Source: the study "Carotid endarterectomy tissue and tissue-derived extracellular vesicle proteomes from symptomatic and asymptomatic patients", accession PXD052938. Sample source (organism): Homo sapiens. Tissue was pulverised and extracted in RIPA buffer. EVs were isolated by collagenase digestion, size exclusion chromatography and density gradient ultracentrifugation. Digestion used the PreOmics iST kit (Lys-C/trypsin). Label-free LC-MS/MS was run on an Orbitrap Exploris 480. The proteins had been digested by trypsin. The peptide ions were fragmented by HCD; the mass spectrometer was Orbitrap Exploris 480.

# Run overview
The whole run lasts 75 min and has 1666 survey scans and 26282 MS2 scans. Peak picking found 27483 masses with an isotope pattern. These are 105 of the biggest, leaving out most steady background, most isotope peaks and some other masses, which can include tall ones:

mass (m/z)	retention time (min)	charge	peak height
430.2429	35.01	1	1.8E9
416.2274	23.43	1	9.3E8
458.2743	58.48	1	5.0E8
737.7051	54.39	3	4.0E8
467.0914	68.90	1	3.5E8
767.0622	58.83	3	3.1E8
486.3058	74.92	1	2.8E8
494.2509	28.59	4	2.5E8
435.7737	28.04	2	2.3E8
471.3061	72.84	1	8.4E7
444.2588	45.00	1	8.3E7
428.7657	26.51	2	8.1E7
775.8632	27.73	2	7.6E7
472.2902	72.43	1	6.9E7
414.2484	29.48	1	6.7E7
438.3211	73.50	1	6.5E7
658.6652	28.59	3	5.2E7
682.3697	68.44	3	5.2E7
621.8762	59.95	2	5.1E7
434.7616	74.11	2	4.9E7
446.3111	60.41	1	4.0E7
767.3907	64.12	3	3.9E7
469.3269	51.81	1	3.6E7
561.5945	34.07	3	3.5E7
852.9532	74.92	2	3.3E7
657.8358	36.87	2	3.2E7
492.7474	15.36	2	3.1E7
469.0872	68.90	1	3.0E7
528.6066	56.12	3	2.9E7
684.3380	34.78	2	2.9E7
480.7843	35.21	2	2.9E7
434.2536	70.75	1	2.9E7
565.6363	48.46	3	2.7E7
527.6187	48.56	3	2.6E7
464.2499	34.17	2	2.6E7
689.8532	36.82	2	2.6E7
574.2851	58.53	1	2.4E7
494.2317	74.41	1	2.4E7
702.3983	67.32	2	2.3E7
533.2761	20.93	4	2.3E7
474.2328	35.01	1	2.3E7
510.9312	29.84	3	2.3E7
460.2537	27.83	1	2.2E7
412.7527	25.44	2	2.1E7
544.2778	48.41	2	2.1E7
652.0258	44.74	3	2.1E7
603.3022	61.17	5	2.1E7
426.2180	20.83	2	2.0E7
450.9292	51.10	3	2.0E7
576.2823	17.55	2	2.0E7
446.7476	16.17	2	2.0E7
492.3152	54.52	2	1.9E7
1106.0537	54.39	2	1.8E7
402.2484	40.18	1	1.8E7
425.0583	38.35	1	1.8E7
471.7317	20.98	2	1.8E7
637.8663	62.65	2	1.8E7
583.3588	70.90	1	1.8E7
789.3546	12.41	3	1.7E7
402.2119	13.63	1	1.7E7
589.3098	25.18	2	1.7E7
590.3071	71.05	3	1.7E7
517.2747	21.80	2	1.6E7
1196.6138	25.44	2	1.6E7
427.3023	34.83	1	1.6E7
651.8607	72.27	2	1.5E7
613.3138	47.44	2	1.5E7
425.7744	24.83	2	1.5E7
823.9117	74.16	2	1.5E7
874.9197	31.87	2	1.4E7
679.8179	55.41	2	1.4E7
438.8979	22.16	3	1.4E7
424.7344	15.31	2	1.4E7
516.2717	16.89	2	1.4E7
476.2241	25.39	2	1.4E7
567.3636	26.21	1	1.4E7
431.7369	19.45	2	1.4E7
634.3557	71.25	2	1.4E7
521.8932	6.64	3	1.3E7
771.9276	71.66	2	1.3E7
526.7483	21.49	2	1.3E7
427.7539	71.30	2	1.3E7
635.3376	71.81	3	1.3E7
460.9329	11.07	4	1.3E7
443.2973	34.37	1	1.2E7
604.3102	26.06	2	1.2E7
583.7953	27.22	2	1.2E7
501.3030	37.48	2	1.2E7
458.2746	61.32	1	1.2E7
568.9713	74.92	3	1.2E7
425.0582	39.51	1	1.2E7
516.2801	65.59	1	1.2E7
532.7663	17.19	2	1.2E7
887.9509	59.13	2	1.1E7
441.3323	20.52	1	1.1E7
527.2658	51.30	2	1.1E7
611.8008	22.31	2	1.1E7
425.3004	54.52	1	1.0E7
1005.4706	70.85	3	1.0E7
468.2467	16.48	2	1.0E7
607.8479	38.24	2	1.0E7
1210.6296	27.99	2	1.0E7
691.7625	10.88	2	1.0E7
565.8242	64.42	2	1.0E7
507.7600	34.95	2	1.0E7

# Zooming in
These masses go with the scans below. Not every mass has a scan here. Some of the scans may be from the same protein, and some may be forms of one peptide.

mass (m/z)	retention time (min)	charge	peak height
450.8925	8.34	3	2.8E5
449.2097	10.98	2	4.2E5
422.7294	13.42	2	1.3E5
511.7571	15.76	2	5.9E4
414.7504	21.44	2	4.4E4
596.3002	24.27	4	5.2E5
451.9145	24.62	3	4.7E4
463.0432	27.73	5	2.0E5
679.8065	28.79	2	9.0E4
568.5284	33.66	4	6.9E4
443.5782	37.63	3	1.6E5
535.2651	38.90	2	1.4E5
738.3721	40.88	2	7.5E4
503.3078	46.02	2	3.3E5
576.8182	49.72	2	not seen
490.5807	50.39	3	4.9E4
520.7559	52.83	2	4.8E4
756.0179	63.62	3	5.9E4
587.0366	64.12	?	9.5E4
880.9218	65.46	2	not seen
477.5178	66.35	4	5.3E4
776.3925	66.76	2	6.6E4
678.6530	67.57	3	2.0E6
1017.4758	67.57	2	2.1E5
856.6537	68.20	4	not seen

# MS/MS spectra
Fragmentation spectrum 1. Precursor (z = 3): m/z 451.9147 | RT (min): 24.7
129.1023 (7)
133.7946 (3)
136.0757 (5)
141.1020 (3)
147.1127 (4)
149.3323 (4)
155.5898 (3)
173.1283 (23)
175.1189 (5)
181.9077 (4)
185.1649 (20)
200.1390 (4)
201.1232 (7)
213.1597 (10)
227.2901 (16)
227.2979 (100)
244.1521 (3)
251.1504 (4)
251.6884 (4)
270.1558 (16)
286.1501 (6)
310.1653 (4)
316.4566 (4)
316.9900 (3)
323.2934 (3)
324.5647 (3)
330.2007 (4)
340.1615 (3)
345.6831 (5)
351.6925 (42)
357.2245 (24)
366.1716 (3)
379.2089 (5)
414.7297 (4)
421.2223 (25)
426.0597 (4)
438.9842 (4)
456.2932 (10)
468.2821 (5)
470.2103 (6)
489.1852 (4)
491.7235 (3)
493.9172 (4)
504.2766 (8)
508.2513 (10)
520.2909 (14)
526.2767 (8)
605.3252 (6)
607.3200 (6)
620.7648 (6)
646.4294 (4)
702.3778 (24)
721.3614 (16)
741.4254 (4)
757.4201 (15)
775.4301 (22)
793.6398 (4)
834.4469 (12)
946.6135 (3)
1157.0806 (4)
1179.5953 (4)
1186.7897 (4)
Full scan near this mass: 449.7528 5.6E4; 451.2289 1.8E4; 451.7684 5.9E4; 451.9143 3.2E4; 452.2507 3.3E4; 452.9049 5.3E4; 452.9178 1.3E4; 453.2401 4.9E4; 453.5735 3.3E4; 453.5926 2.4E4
Sequences that fit:
1) LHQEVNLVVM[Oxidation]R: 0.99
Fragment ions: 175.12 y1; 251.15 b2; 357.22 y3-CH4SO; 379.21 b3; 421.22 y3; 456.29 y4-CH4SO; 508.25 b4; 520.29 y4; 607.32 b5; 721.36 b6; 834.45 b7

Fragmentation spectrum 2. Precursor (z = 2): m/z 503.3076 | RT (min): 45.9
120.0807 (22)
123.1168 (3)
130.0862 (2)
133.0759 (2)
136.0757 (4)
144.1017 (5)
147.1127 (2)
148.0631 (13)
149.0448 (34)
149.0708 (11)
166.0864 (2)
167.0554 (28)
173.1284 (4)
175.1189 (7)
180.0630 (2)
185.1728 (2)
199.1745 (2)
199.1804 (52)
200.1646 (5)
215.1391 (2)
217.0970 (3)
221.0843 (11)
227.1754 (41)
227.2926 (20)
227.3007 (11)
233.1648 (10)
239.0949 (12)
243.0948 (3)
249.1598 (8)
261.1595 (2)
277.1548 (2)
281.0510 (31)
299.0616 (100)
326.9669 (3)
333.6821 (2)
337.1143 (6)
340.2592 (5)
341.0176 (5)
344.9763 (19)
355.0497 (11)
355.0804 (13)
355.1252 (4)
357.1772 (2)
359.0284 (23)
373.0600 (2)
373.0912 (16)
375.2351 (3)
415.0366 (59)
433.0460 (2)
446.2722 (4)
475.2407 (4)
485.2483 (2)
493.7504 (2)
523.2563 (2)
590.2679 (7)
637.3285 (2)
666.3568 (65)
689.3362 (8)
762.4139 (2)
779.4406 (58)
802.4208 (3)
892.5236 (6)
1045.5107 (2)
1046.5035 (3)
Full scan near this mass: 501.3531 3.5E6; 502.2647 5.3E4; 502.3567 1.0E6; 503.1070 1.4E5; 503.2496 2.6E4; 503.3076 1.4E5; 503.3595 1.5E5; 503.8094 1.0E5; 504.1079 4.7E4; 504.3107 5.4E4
Sequences that fit:
1) LLIYGASIR: 0.98
Fragment ions: 136.08 immonium Y; 175.12 y1; 199.18 a2; 227.18 b2; 333.68 y6++; 340.26 b3; 375.24 y3; 446.27 y4; 666.36 y6; 762.41 y7-NH3; 779.44 y7; 892.52 y8

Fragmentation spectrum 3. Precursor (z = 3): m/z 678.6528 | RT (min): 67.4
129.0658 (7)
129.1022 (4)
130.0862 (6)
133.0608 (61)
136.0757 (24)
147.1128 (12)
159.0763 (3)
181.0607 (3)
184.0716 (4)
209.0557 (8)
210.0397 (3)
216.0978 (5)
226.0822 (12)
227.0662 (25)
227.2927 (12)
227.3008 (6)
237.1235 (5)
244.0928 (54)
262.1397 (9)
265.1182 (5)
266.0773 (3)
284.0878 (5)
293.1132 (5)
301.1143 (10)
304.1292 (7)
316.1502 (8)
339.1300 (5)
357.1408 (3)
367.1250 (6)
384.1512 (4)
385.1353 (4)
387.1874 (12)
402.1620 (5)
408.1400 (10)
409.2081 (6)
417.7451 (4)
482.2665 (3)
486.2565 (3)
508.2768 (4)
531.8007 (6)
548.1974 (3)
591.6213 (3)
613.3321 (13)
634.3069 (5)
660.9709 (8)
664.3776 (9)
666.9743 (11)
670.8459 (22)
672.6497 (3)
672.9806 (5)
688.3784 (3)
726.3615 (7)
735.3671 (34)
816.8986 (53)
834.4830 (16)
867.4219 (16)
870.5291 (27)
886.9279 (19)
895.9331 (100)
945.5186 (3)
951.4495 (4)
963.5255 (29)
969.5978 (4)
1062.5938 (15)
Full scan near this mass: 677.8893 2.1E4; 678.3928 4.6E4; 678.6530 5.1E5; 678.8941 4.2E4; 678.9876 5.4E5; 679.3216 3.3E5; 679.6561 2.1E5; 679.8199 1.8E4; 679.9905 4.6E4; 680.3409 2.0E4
Sequences that fit:
1) DQGTYEDYVEGLRVFDK: 0.99
Fragment ions: 129.10 y1-H2O; 130.09 y1-NH3; 136.08 immonium Y; 147.11 y1; 159.08 int. GT; 216.10 a2; 226.08 b2-H2O; 227.07 b2-NH3; 237.12 int. TY-CO; 244.09 b2; 262.14 y2; 265.12 int. TY; 284.09 b3-NH3; 293.11 int. YE; 301.11 b3; 384.15 b4-H2O; 385.14 b4-NH3; 402.16 b4; 408.14 int. YED; 409.21 y3; 417.75 y7++; 482.27 y8++; 508.28 y4; 531.80 y9++; 548.20 b5-NH3; 613.33 y10++; 664.38 y5; 670.85 y11++; 672.65 precursor-H2O+++; 672.98 precursor-NH3+++; 726.36 y12-H2O++; 735.37 y12++; 816.90 y13++; 834.48 y7; 867.42 y14++; 886.93 y15-H2O++; 895.93 y15++; 945.52 y8-H2O; 951.45 y16-NH3++; 963.53 y8; 1062.59 y9
Likely also present: SDLAVPSELALLK (2+, m/z 678.39): 316.15 b3; 387.19 b4; 486.26 b5; 870.53 y8; 969.60 y9

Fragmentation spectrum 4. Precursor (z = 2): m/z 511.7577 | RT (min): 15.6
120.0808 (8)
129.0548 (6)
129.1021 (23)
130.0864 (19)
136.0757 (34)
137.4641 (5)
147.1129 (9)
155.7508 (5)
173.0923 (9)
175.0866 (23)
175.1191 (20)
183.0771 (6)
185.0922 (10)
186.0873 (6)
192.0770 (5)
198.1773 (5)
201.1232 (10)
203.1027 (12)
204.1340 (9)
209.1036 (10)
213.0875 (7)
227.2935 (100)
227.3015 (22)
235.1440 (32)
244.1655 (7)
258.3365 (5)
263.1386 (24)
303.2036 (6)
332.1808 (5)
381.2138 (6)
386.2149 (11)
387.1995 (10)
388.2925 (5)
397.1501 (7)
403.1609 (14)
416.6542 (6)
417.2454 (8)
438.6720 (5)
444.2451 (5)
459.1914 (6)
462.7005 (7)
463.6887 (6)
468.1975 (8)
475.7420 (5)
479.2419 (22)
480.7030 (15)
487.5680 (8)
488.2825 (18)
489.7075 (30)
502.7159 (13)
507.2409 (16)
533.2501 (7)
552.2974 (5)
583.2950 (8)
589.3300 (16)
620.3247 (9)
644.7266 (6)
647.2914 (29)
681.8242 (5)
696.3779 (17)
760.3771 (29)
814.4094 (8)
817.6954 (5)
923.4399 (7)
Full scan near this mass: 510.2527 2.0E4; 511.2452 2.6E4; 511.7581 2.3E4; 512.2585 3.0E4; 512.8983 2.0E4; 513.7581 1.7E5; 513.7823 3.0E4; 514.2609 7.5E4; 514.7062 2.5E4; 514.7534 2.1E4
Sequences that fit:
1) VYINM[Oxidation]PGRG: 0.99
Fragment ions: 136.08 immonium Y; 235.14 a2; 263.14 b2; 386.21 y4; 533.25 y5; 583.30 y6-CH4SO; 647.29 y6; 696.38 y7-CH4SO; 760.38 y7; 923.44 y8

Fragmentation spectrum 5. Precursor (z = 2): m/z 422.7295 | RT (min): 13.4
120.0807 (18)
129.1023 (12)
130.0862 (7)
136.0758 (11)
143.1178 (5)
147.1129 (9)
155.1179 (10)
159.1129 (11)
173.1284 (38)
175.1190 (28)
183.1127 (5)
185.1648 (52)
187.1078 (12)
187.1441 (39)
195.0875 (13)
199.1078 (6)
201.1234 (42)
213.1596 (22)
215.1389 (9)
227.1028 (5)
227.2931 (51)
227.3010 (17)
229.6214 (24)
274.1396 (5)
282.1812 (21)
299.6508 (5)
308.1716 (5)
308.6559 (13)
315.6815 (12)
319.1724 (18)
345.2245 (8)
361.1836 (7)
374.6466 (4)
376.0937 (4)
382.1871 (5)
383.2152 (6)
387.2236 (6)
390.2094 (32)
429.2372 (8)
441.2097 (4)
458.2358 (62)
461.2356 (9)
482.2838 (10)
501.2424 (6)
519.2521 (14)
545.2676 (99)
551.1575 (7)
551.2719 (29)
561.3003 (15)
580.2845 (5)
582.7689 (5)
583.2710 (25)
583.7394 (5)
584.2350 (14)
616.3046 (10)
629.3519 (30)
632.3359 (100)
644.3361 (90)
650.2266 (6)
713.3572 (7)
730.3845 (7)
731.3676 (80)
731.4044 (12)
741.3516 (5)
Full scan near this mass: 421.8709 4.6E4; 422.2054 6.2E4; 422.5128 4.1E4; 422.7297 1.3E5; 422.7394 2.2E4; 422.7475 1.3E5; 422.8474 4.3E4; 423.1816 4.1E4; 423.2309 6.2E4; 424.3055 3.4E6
Sequences that fit:
1) LSVSPGER: 0.99
Fragment ions: 159.11 int. SV-CO; 173.13 a2; 175.12 y1; 183.11 b2-H2O; 187.11 int. SV; 201.12 b2; 229.62 y4++; 274.14 int. SVS; 282.18 b3-H2O; 361.18 y3; 387.22 b4; 441.21 y4-NH3; 458.24 y4; 545.27 y5; 644.34 y6; 713.36 y7-H2O; 731.37 y7

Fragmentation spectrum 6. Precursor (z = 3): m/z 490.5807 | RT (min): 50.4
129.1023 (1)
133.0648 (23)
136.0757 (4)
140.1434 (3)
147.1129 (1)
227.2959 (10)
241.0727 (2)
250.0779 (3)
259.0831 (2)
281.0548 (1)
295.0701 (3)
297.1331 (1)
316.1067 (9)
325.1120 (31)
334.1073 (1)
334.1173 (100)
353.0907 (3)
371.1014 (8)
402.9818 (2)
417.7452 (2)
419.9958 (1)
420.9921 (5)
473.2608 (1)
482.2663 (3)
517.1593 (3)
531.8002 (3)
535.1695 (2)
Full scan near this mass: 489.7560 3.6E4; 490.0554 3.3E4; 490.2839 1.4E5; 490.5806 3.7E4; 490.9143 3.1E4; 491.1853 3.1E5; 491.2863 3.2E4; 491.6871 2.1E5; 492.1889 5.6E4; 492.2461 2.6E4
Relative to scan 3, the neutral mass is about 564.22 Da lighter. Shared peaks include scan 3's y1, y7++, y8++ and y9++.
Sequences that fit:
1) EDYVEGLRVFDK: 0.85
Fragment ions: 129.10 y1-H2O; 136.08 immonium Y; 147.11 y1; 417.75 y7++; 473.26 y8-H2O++; 482.27 y8++; 531.80 y9++

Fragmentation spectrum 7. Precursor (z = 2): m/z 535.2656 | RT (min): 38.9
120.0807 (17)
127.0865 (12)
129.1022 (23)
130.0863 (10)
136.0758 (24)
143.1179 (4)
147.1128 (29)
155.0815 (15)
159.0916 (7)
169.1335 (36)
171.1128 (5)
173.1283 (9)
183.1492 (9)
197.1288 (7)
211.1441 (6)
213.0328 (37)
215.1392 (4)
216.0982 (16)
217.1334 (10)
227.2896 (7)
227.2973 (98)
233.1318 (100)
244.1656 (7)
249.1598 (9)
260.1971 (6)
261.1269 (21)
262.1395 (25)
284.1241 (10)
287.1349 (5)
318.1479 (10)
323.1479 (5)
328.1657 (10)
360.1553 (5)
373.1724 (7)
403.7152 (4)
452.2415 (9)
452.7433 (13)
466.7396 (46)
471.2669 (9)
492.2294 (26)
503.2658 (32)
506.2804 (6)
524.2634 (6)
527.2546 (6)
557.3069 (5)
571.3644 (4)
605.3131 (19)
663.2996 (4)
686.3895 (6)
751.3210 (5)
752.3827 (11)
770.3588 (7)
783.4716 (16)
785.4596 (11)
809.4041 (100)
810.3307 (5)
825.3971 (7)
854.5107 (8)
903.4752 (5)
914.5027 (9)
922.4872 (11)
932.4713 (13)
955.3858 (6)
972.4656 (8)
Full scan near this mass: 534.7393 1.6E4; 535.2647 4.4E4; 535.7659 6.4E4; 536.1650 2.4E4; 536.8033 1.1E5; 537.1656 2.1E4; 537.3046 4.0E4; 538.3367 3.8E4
Sequences that fit:
1) M[Oxidation]IGFLTEDK: 0.99
Fragment ions: 120.08 immonium F; 129.10 y1-H2O; 130.09 y1-NH3; 147.11 y1; 197.13 b2-CH4SO; 233.13 a2; 261.13 b2; 262.14 y2; 318.15 b3; 373.17 y3-H2O; 452.74 y8-H2O++; 492.23 y4; 503.27 precursor-CH4SO++; 605.31 y5; 752.38 y6; 809.40 y7; 922.49 y8

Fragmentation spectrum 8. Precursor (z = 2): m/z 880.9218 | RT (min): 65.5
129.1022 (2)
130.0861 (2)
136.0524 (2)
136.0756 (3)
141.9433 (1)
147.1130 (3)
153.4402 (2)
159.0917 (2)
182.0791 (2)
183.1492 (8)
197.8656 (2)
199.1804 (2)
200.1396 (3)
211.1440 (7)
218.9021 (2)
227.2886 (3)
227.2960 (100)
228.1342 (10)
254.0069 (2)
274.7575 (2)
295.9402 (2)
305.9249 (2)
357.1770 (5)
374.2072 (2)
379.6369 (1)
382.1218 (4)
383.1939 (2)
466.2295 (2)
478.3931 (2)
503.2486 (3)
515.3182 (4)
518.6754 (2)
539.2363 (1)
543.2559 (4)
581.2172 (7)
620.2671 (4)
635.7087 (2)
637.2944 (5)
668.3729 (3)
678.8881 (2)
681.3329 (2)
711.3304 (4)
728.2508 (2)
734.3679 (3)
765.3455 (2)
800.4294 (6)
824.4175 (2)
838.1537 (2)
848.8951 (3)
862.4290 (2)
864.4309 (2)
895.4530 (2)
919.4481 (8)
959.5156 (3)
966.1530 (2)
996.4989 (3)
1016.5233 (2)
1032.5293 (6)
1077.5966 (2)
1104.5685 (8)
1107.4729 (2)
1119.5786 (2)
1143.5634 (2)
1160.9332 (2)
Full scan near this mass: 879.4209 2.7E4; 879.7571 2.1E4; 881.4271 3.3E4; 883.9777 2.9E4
Sequences that fit:
1) PLYEDFTALSNEAYK: 0.90
Fragment ions: 129.10 y1-H2O; 130.09 y1-NH3; 136.08 immonium Y; 147.11 y1; 183.15 a2; 211.14 b2; 374.21 b3; 503.25 b4; 711.33 y6; 765.35 b6; 824.42 y7; 895.45 y8; 996.50 y9; 1143.56 y10

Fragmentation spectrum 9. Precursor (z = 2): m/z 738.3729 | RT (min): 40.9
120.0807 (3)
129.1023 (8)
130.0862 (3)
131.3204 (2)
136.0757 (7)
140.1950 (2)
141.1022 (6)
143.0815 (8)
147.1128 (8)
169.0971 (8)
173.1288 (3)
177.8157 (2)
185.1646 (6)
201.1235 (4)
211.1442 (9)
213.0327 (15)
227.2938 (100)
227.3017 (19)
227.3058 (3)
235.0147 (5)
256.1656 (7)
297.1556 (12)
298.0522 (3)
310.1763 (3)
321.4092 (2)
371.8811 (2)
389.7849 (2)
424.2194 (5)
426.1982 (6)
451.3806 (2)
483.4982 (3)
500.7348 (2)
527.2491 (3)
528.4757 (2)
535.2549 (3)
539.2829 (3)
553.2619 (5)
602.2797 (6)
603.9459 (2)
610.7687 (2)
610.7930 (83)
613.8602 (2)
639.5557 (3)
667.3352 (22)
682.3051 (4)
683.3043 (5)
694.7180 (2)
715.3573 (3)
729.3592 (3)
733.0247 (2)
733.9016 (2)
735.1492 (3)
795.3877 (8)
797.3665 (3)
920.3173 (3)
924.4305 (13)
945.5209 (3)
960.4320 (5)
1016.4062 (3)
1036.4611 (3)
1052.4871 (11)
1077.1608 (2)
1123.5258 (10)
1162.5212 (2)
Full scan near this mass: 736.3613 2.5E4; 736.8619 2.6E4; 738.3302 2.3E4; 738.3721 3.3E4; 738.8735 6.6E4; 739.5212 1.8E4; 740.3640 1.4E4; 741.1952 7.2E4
Sequences that fit:
1) AALPAQELEEYNK: 0.99
Fragment ions: 129.10 y1-H2O; 130.09 y1-NH3; 136.08 immonium Y; 141.10 int. PA-CO; 143.08 b2; 147.11 y1; 169.10 int. PA; 211.14 int. LP; 256.17 b3; 297.16 int. PAQ; 424.22 y3; 426.20 int. PAQE; 535.25 y4-H2O; 539.28 int. PAQEL; 553.26 y4; 602.28 y10-NH3++; 610.79 y10++; 667.34 y11++; 682.31 y5; 795.39 y6; 924.43 y7; 1052.49 y8; 1123.53 y9

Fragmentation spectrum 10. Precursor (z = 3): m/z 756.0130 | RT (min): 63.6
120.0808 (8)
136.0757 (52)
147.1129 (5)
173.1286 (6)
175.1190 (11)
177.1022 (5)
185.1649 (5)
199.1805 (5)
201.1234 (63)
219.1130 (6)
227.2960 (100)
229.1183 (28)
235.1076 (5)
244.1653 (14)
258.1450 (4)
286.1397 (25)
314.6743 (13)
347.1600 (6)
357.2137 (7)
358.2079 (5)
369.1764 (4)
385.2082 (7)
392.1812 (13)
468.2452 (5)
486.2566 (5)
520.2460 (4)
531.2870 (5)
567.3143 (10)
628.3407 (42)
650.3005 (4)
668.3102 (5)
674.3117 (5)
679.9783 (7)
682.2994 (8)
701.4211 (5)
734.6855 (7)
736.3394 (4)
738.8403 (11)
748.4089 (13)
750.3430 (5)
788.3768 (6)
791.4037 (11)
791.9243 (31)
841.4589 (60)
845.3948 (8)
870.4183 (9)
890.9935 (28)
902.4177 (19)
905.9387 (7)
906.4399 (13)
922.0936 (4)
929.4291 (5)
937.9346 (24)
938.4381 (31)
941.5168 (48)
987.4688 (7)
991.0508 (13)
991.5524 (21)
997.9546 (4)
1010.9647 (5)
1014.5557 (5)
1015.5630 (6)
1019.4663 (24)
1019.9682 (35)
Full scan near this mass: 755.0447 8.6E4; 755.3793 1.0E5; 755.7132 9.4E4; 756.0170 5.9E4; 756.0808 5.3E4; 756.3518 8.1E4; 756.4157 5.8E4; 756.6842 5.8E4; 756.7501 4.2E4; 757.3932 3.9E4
Sequences that fit: unidentified

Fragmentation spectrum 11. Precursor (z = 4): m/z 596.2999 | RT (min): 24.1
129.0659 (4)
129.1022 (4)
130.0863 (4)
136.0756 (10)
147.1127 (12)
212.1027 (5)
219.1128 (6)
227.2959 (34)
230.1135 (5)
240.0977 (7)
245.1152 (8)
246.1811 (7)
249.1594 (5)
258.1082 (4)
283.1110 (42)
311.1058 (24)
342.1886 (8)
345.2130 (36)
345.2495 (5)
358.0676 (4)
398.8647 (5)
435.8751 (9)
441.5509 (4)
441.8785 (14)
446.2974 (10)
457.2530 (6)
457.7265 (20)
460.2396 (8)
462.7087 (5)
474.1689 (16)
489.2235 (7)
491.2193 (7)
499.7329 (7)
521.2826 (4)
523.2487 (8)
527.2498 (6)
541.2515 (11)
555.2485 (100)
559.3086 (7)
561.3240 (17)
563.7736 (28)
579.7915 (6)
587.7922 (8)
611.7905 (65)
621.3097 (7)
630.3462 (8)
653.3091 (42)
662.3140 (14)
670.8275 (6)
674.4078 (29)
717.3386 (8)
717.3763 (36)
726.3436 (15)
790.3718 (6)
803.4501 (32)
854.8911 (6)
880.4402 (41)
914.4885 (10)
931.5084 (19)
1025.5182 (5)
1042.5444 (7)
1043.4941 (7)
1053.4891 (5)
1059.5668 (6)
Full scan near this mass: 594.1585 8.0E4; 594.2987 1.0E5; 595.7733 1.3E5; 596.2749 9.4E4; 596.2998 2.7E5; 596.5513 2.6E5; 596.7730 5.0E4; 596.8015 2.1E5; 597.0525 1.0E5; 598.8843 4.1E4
Sequences that fit:
1) RGAGM[Oxidation]P[Oxidation]GQHGQITQQELDTVVK: 0.70
Fragment ions: 129.07 int. GA; 129.10 y1-H2O; 130.09 y1-NH3; 147.11 y1; 212.10 int. TQ-H2O; 230.11 int. TQ; 240.10 int. QE-H2O; 245.12 b5++; 246.18 y2; 258.11 int. QE; 342.19 b4; 345.25 y3; 441.88 b13+++; 446.30 y4; 457.25 y8-H2O++; 462.71 b9++; 489.22 b5; 491.22 b10++; 521.28 y9-H2O++; 527.25 b15+++; 555.25 b11++; 561.32 y5; 611.79 b12++; 653.31 b13-H2O++; 662.31 b13++; 674.41 y6; 717.34 b14-H2O++; 726.34 b14++; 790.37 b15++; 803.45 y7; 854.89 b16++; 914.49 y8-NH3; 931.51 y8; 1042.54 y9-NH3; 1059.57 y9

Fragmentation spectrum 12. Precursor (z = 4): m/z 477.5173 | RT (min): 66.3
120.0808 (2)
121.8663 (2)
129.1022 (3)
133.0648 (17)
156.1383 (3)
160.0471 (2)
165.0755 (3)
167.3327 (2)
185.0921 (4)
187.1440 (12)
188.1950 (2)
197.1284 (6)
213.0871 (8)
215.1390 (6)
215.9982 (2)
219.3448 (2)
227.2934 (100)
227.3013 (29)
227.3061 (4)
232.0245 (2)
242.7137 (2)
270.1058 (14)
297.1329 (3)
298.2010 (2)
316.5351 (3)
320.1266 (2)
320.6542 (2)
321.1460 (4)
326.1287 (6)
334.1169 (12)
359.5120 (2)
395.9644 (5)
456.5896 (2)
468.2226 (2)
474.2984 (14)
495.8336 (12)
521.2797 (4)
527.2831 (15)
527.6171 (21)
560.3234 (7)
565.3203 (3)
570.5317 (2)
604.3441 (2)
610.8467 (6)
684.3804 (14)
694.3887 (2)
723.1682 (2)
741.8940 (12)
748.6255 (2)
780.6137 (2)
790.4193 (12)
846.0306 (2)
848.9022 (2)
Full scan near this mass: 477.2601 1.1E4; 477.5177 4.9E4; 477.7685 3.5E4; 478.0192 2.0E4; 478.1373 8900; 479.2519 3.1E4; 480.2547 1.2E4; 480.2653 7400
Sequences that fit:
1) ITLPDFTGDLRIPHVGR: 0.99
Fragment ions: 120.08 immonium F; 187.14 a2; 197.13 b2-H2O; 215.14 b2; 316.54 y8+++; 456.59 y12+++; 474.30 y8++; 527.28 y14+++; 527.62 y14+++ isotope; 560.32 y10++; 565.32 y5; 610.85 y11++; 684.38 y12++; 741.89 y13++; 790.42 y14++

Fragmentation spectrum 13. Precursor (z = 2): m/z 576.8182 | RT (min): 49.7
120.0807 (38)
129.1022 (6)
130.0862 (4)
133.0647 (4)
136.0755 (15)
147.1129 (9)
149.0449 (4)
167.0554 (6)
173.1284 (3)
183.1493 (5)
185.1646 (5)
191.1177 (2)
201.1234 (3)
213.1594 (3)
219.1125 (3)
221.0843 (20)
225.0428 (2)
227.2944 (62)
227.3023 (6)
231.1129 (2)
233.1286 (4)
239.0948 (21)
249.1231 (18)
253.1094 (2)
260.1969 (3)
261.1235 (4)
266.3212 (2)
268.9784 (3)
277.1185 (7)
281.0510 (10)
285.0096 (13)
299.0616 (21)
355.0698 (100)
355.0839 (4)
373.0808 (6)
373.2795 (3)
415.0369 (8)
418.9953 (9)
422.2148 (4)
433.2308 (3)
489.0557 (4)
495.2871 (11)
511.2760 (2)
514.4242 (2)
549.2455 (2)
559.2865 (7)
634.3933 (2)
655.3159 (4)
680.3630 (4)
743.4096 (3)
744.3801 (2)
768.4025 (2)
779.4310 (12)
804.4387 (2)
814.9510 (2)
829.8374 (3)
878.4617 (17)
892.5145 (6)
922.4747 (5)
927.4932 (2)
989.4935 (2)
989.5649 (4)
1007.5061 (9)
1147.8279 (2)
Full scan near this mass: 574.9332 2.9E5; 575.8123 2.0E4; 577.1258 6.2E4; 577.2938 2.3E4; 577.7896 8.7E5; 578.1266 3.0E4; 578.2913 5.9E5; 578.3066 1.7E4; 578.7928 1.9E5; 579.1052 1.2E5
Sequences that fit:
1) YPIVEQYLK: 0.90
Fragment ions: 129.10 y1-H2O; 130.09 y1-NH3; 136.08 immonium Y; 147.11 y1; 233.13 a2; 260.20 y2; 261.12 b2; 495.29 y8++; 680.36 y5; 779.43 y6; 892.51 y7; 989.49 b8-NH3; 989.56 y8
Likely also present: FEDENFILK (2+, m/z 577.79): 277.12 b2; 373.28 y3; 634.39 y5; 878.46 y7; 1007.51 y8

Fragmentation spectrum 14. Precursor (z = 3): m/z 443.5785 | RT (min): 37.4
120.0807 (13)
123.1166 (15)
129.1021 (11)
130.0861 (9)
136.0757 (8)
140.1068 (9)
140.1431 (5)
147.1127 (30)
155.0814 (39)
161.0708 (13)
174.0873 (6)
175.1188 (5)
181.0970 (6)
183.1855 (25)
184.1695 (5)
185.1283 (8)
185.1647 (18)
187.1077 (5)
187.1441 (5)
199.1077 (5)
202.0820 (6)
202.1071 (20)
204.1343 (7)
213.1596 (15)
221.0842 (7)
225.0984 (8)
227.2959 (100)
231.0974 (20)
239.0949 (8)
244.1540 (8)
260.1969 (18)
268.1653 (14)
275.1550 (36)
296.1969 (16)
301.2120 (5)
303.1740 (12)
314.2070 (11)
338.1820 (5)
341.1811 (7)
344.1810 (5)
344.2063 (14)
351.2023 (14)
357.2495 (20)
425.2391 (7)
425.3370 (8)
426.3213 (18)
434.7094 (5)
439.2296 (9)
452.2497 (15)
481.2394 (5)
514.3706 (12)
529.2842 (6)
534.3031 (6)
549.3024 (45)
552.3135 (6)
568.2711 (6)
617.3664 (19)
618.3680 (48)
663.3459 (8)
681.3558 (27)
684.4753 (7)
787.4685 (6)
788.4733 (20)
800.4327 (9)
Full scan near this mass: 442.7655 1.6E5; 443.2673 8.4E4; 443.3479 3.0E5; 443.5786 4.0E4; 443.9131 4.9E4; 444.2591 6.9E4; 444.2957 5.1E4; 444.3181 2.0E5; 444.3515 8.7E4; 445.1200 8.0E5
Sequences that fit:
1) LPNDQLYQPLK: 0.80
Fragment ions: 129.10 y1-H2O; 130.09 y1-NH3; 136.08 immonium Y; 147.11 y1; 260.20 y2; 357.25 y3; 568.27 b5; 663.35 b6-H2O; 681.36 b6

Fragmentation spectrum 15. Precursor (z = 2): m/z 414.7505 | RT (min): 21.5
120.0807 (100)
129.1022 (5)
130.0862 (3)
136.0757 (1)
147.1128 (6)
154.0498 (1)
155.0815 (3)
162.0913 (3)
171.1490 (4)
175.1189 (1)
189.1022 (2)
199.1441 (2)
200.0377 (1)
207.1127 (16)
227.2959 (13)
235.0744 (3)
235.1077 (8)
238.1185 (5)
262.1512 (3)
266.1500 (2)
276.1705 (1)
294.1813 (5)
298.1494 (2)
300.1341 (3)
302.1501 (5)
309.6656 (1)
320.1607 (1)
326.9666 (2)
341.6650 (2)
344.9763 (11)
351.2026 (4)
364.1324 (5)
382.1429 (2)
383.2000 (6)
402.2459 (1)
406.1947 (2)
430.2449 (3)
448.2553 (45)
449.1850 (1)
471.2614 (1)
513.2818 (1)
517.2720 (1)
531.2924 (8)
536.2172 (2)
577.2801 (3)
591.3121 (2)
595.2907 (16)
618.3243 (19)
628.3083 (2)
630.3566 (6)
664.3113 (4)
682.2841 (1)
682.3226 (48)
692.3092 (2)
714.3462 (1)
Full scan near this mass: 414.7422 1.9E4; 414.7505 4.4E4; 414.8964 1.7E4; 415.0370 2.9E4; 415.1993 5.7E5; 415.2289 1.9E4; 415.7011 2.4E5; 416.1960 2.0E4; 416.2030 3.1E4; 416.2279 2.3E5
Sequences that fit:
1) VVIDVQR: 0.90
Fragment ions: 171.15 a2; 175.12 y1; 199.14 b2; 402.25 y3; 517.27 y4; 630.36 y5

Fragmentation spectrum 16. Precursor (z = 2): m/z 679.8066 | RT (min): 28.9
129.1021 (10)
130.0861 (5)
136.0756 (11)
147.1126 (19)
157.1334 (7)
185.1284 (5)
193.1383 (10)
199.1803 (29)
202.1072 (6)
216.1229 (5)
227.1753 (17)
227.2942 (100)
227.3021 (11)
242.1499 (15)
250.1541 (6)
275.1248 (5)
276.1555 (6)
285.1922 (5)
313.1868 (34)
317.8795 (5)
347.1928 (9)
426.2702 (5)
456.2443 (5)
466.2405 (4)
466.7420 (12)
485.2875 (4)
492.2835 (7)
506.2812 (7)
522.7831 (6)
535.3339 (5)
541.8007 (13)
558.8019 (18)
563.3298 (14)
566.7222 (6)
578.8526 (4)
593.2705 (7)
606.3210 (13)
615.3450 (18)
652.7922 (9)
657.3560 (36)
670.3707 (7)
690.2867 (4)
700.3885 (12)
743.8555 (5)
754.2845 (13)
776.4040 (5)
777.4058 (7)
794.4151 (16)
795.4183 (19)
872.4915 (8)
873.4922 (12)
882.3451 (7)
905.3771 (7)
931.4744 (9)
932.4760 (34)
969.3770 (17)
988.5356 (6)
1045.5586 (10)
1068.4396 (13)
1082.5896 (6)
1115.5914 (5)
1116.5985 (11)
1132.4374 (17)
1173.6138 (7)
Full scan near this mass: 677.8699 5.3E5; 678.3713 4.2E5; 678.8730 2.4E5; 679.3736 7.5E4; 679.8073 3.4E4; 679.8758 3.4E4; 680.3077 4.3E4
Sequences that fit:
1) ILYSQ[Deamidated]C[Carbamidomethyl]GDVM[Oxidation]R: 0.65
Fragment ions: 136.08 immonium Y; 199.18 a2; 227.18 b2; 566.72 y9++; 593.27 y5; 882.35 y7; 905.38 y8-CH4SO; 969.38 y8; 1068.44 y9-CH4SO; 1132.44 y9

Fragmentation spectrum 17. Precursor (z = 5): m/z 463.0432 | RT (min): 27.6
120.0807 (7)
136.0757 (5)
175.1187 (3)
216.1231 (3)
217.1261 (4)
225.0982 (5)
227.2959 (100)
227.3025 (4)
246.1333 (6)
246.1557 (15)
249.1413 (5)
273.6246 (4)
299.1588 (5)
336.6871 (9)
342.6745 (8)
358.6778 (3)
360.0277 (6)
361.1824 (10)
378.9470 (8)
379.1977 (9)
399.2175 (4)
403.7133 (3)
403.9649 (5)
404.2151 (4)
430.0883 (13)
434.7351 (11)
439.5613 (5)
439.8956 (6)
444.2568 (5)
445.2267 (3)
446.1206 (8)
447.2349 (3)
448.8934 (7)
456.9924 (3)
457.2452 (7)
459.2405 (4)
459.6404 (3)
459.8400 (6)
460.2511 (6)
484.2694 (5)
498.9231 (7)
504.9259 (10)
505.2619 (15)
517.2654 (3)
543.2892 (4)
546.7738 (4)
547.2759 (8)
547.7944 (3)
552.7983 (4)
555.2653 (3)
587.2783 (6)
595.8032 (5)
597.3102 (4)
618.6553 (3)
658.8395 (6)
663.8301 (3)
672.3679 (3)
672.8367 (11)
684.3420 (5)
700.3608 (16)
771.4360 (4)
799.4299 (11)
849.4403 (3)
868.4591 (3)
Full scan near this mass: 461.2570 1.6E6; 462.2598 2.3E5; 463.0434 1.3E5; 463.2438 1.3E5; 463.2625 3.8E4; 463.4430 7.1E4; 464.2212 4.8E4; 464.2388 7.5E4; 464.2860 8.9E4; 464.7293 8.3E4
Sequences that fit:
1) LDRDSLVHSSPHVALSHVDAR: 0.99
Fragment ions: 175.12 y1; 246.16 y2; 299.16 y5++; 342.67 y6++; 361.18 y3; 399.22 y7++; 434.74 y8++; 448.89 b12+++; 459.24 y13+++; 459.64 precursor-NH3^5; 459.84 precursor-NH3^5 isotope; 460.25 y4; 484.27 y9++; 504.93 y14+++; 505.26 y14+++ isotope; 543.29 b15+++; 546.77 b10-H2O++; 552.80 y10++; 587.28 b5; 597.31 y5; 663.83 b12-H2O++; 672.37 a6; 672.84 b12++; 684.34 y6; 700.36 b6; 771.44 a7; 799.43 b7; 849.44 b16-NH3++; 868.46 y8

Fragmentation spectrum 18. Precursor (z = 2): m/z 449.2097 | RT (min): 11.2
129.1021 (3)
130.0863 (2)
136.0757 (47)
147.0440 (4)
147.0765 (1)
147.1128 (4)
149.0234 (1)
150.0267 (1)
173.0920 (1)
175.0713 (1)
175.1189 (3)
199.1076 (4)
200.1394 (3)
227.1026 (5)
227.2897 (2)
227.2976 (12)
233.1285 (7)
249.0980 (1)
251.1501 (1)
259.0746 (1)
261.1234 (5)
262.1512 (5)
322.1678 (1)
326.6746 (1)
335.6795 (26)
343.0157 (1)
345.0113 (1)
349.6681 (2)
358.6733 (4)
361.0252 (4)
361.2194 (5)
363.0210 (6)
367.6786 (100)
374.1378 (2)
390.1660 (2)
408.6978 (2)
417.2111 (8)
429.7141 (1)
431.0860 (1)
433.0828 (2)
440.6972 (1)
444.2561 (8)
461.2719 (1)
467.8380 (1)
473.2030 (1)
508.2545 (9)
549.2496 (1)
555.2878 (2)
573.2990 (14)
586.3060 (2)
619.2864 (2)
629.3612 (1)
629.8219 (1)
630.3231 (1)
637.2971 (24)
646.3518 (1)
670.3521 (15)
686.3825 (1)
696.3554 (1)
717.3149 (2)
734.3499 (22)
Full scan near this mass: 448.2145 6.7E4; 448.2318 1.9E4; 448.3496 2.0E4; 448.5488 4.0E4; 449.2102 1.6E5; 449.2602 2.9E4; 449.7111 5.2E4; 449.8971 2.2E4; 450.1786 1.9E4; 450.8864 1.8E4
Sequences that fit:
1) YPEM[Oxidation]VSR: 0.99
Fragment ions: 136.08 immonium Y; 175.12 y1; 199.11 int. PE-CO; 227.10 int. PE; 233.13 a2; 261.12 b2; 262.15 y2; 335.68 y6-CH4SO++; 358.67 y6-H2O++; 361.22 y3; 367.68 y6++; 374.14 int. PEM[Oxidation]; 390.17 b3; 417.21 precursor-CH4SO++; 440.70 precursor-NH3++; 444.26 y4-CH4SO; 473.20 b4-CH4SO; 508.25 y4; 573.30 y5-CH4SO; 619.29 y5-H2O; 637.30 y5; 670.35 y6-CH4SO; 734.35 y6
Likely also present: SSDRVDGPASNLK (3+, m/z 449.23): 147.11 y1; 175.07 b2; 461.27 y4; 629.36 y6; 686.38 y7; 717.31 b7

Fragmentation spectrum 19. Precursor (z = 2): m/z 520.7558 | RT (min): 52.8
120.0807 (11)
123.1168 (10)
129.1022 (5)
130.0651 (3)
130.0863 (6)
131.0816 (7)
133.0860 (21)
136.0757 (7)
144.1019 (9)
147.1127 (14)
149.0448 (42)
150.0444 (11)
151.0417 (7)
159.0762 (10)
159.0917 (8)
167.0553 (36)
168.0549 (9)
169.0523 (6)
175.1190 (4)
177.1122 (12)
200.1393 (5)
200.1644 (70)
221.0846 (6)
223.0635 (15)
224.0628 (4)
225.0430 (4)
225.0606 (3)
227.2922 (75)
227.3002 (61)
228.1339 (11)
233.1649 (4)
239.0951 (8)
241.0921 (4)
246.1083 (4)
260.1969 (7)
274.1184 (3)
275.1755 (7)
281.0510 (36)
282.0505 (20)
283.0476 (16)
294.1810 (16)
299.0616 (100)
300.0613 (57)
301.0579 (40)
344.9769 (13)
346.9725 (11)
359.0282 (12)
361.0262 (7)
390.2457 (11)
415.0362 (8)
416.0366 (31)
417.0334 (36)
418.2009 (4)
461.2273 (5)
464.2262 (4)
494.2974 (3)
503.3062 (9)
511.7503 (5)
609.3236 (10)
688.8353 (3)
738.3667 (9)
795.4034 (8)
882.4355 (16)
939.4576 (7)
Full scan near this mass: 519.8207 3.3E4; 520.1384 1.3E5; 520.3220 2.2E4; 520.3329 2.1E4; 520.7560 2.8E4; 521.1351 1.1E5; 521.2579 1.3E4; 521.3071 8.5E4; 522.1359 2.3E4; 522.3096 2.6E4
Sequences that fit:
1) TGSWDSFLK: 0.90
Fragment ions: 120.08 immonium F; 129.10 y1-H2O; 130.09 y1-NH3; 131.08 a2; 147.11 y1; 159.08 b2; 159.09 immonium W; 246.11 b3; 260.20 y2; 461.23 y8-H2O++; 494.30 y4; 511.75 precursor-H2O++; 609.32 y5; 795.40 y6; 882.44 y7; 939.46 y8

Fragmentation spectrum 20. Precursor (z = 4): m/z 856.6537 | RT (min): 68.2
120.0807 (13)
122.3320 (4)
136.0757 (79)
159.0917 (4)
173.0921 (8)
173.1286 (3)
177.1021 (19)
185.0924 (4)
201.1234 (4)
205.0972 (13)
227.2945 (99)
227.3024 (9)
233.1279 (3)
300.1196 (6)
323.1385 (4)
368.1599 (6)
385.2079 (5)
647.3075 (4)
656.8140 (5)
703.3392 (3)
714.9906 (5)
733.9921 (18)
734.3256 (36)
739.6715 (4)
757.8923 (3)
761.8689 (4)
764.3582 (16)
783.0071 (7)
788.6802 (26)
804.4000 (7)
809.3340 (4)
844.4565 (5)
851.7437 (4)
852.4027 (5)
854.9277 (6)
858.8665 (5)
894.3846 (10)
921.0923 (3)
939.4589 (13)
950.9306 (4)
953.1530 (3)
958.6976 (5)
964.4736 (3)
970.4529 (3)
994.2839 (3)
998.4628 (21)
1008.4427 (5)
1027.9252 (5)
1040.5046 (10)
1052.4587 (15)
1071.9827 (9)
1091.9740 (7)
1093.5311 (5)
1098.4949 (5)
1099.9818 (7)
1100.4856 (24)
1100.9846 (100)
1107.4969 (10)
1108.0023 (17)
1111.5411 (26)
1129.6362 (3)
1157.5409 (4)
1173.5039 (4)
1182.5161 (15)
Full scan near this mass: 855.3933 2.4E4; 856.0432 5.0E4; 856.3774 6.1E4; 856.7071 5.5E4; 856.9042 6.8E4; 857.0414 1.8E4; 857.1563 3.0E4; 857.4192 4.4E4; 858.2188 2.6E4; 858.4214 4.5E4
Sequences that fit:
1) AGVLAGHDN[Deamidated]RVSC[Carbamidomethyl]LGVTDDGM[Oxidation]AVATGSWDSFLK: 0.70
Fragment ions: 120.08 immonium F; 159.09 immonium W; 714.99 b21+++; 804.40 b16++; 852.40 precursor-NH3++++; 854.93 b17++; 939.46 y8; 998.46 b20++; 1040.50 y9; 1071.98 b21++; 1093.53 y10-H2O; 1098.49 b22-H2O++; 1107.50 b22++; 1108.00 b22++ isotope; 1111.54 y10

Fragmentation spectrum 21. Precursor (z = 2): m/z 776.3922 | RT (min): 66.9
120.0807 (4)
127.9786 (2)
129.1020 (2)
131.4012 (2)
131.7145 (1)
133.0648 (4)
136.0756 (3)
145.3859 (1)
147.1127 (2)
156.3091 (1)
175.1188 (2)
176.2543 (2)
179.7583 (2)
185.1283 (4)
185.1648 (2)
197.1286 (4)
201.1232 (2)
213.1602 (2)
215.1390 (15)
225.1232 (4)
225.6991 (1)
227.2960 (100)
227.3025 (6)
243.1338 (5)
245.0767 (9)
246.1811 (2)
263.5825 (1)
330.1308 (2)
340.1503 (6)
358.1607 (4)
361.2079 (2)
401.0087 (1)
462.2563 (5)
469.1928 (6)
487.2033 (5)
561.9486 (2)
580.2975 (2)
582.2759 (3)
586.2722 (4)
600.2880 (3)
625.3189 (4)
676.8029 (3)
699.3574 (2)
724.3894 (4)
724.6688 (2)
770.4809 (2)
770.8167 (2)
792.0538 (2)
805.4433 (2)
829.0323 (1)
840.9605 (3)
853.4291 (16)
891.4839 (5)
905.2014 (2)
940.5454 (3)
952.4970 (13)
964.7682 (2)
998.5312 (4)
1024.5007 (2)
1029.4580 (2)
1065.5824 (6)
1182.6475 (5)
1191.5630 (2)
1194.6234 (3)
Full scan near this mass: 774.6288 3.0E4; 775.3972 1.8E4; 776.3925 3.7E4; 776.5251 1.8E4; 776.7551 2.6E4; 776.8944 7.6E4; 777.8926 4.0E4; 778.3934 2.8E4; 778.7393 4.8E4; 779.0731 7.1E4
Sequences that fit:
1) EIDELVEVYTDVK: 0.99
Fragment ions: 129.10 y1-H2O; 136.08 immonium Y; 147.11 y1; 215.14 a2; 225.12 b2-H2O; 243.13 b2; 246.18 y2; 340.15 b3-H2O; 358.16 b3; 361.21 y3; 462.26 y4; 469.19 b4-H2O; 487.20 b4; 582.28 b5-H2O; 600.29 b5; 625.32 y5; 699.36 b6; 724.39 y6; 853.43 y7; 952.50 y8; 1065.58 y9; 1194.62 y10

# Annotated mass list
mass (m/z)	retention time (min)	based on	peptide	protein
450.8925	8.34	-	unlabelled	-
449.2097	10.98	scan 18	YPEM[Oxidation]VSR	CPA3
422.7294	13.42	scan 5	LSVSPGER	IGKV3D-15 (or a close relative)
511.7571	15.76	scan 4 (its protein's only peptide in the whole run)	VYINM[Oxidation]PGRG	HCST (rests on one peptide)
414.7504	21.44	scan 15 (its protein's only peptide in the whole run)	VVIDVQR	RASA4 (or a close relative) (rests on one peptide)
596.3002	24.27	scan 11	RGAGM[Oxidation]P[Oxidation]GQHGQITQQELDTVVK (uncertain)	LMAN1, if the peptide is right
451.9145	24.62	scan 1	LHQEVNLVVM[Oxidation]R	CD4
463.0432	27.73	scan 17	LDRDSLVHSSPHVALSHVDAR	PTGFRN
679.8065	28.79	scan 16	ILYSQ[Deamidated]C[Carbamidomethyl]GDVM[Oxidation]R (uncertain)	MYL6 (or a close relative), if the peptide is right
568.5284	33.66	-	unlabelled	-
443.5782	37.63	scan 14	LPNDQLYQPLK (uncertain)	CD3G, if the peptide is right
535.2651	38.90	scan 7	M[Oxidation]IGFLTEDK	CD3G
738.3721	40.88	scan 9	AALPAQELEEYNK	ACE
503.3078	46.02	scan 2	LLIYGASIR	IGKV3D-15
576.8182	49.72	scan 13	YPIVEQYLK	PANX1
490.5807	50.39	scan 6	EDYVEGLRVFDK	MYL6
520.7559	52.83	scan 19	TGSWDSFLK	GNB2 (or a close relative)
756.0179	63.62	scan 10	unlabelled	-
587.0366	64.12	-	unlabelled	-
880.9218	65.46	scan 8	PLYEDFTALSNEAYK	ACE
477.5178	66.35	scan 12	ITLPDFTGDLRIPHVGR	LBP
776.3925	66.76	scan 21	EIDELVEVYTDVK	DNASE1L3
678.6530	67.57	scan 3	DQGTYEDYVEGLRVFDK	MYL6
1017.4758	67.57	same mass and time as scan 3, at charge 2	DQGTYEDYVEGLRVFDK	MYL6
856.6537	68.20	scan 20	AGVLAGHDN[Deamidated]RVSC[Carbamidomethyl]LGVTDDGM[Oxidation]AVATGSWDSFLK (uncertain)	GNB2 (or a close relative), if the peptide is right

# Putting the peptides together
- Scans 2 and 5: 2 peptides of Immunoglobulin kappa variable 3D-15 (IGKV3D-15, A0A087WSY6). These scans cover residues 31-38 and 66-74 of its 115 residues. 1 of the peptides could also come from a close relative.
- Scans 3 and 6: 2 peptides of Myosin light polypeptide 6 (MYL6, P60660). These scans cover residues 82-98 of its 151 residues. Scan 16 may belong here too.
- Scans 8 and 9: 2 peptides of Angiotensin-converting enzyme (ACE, P12821). These scans cover residues 202-216 and 730-742 of its 1306 residues.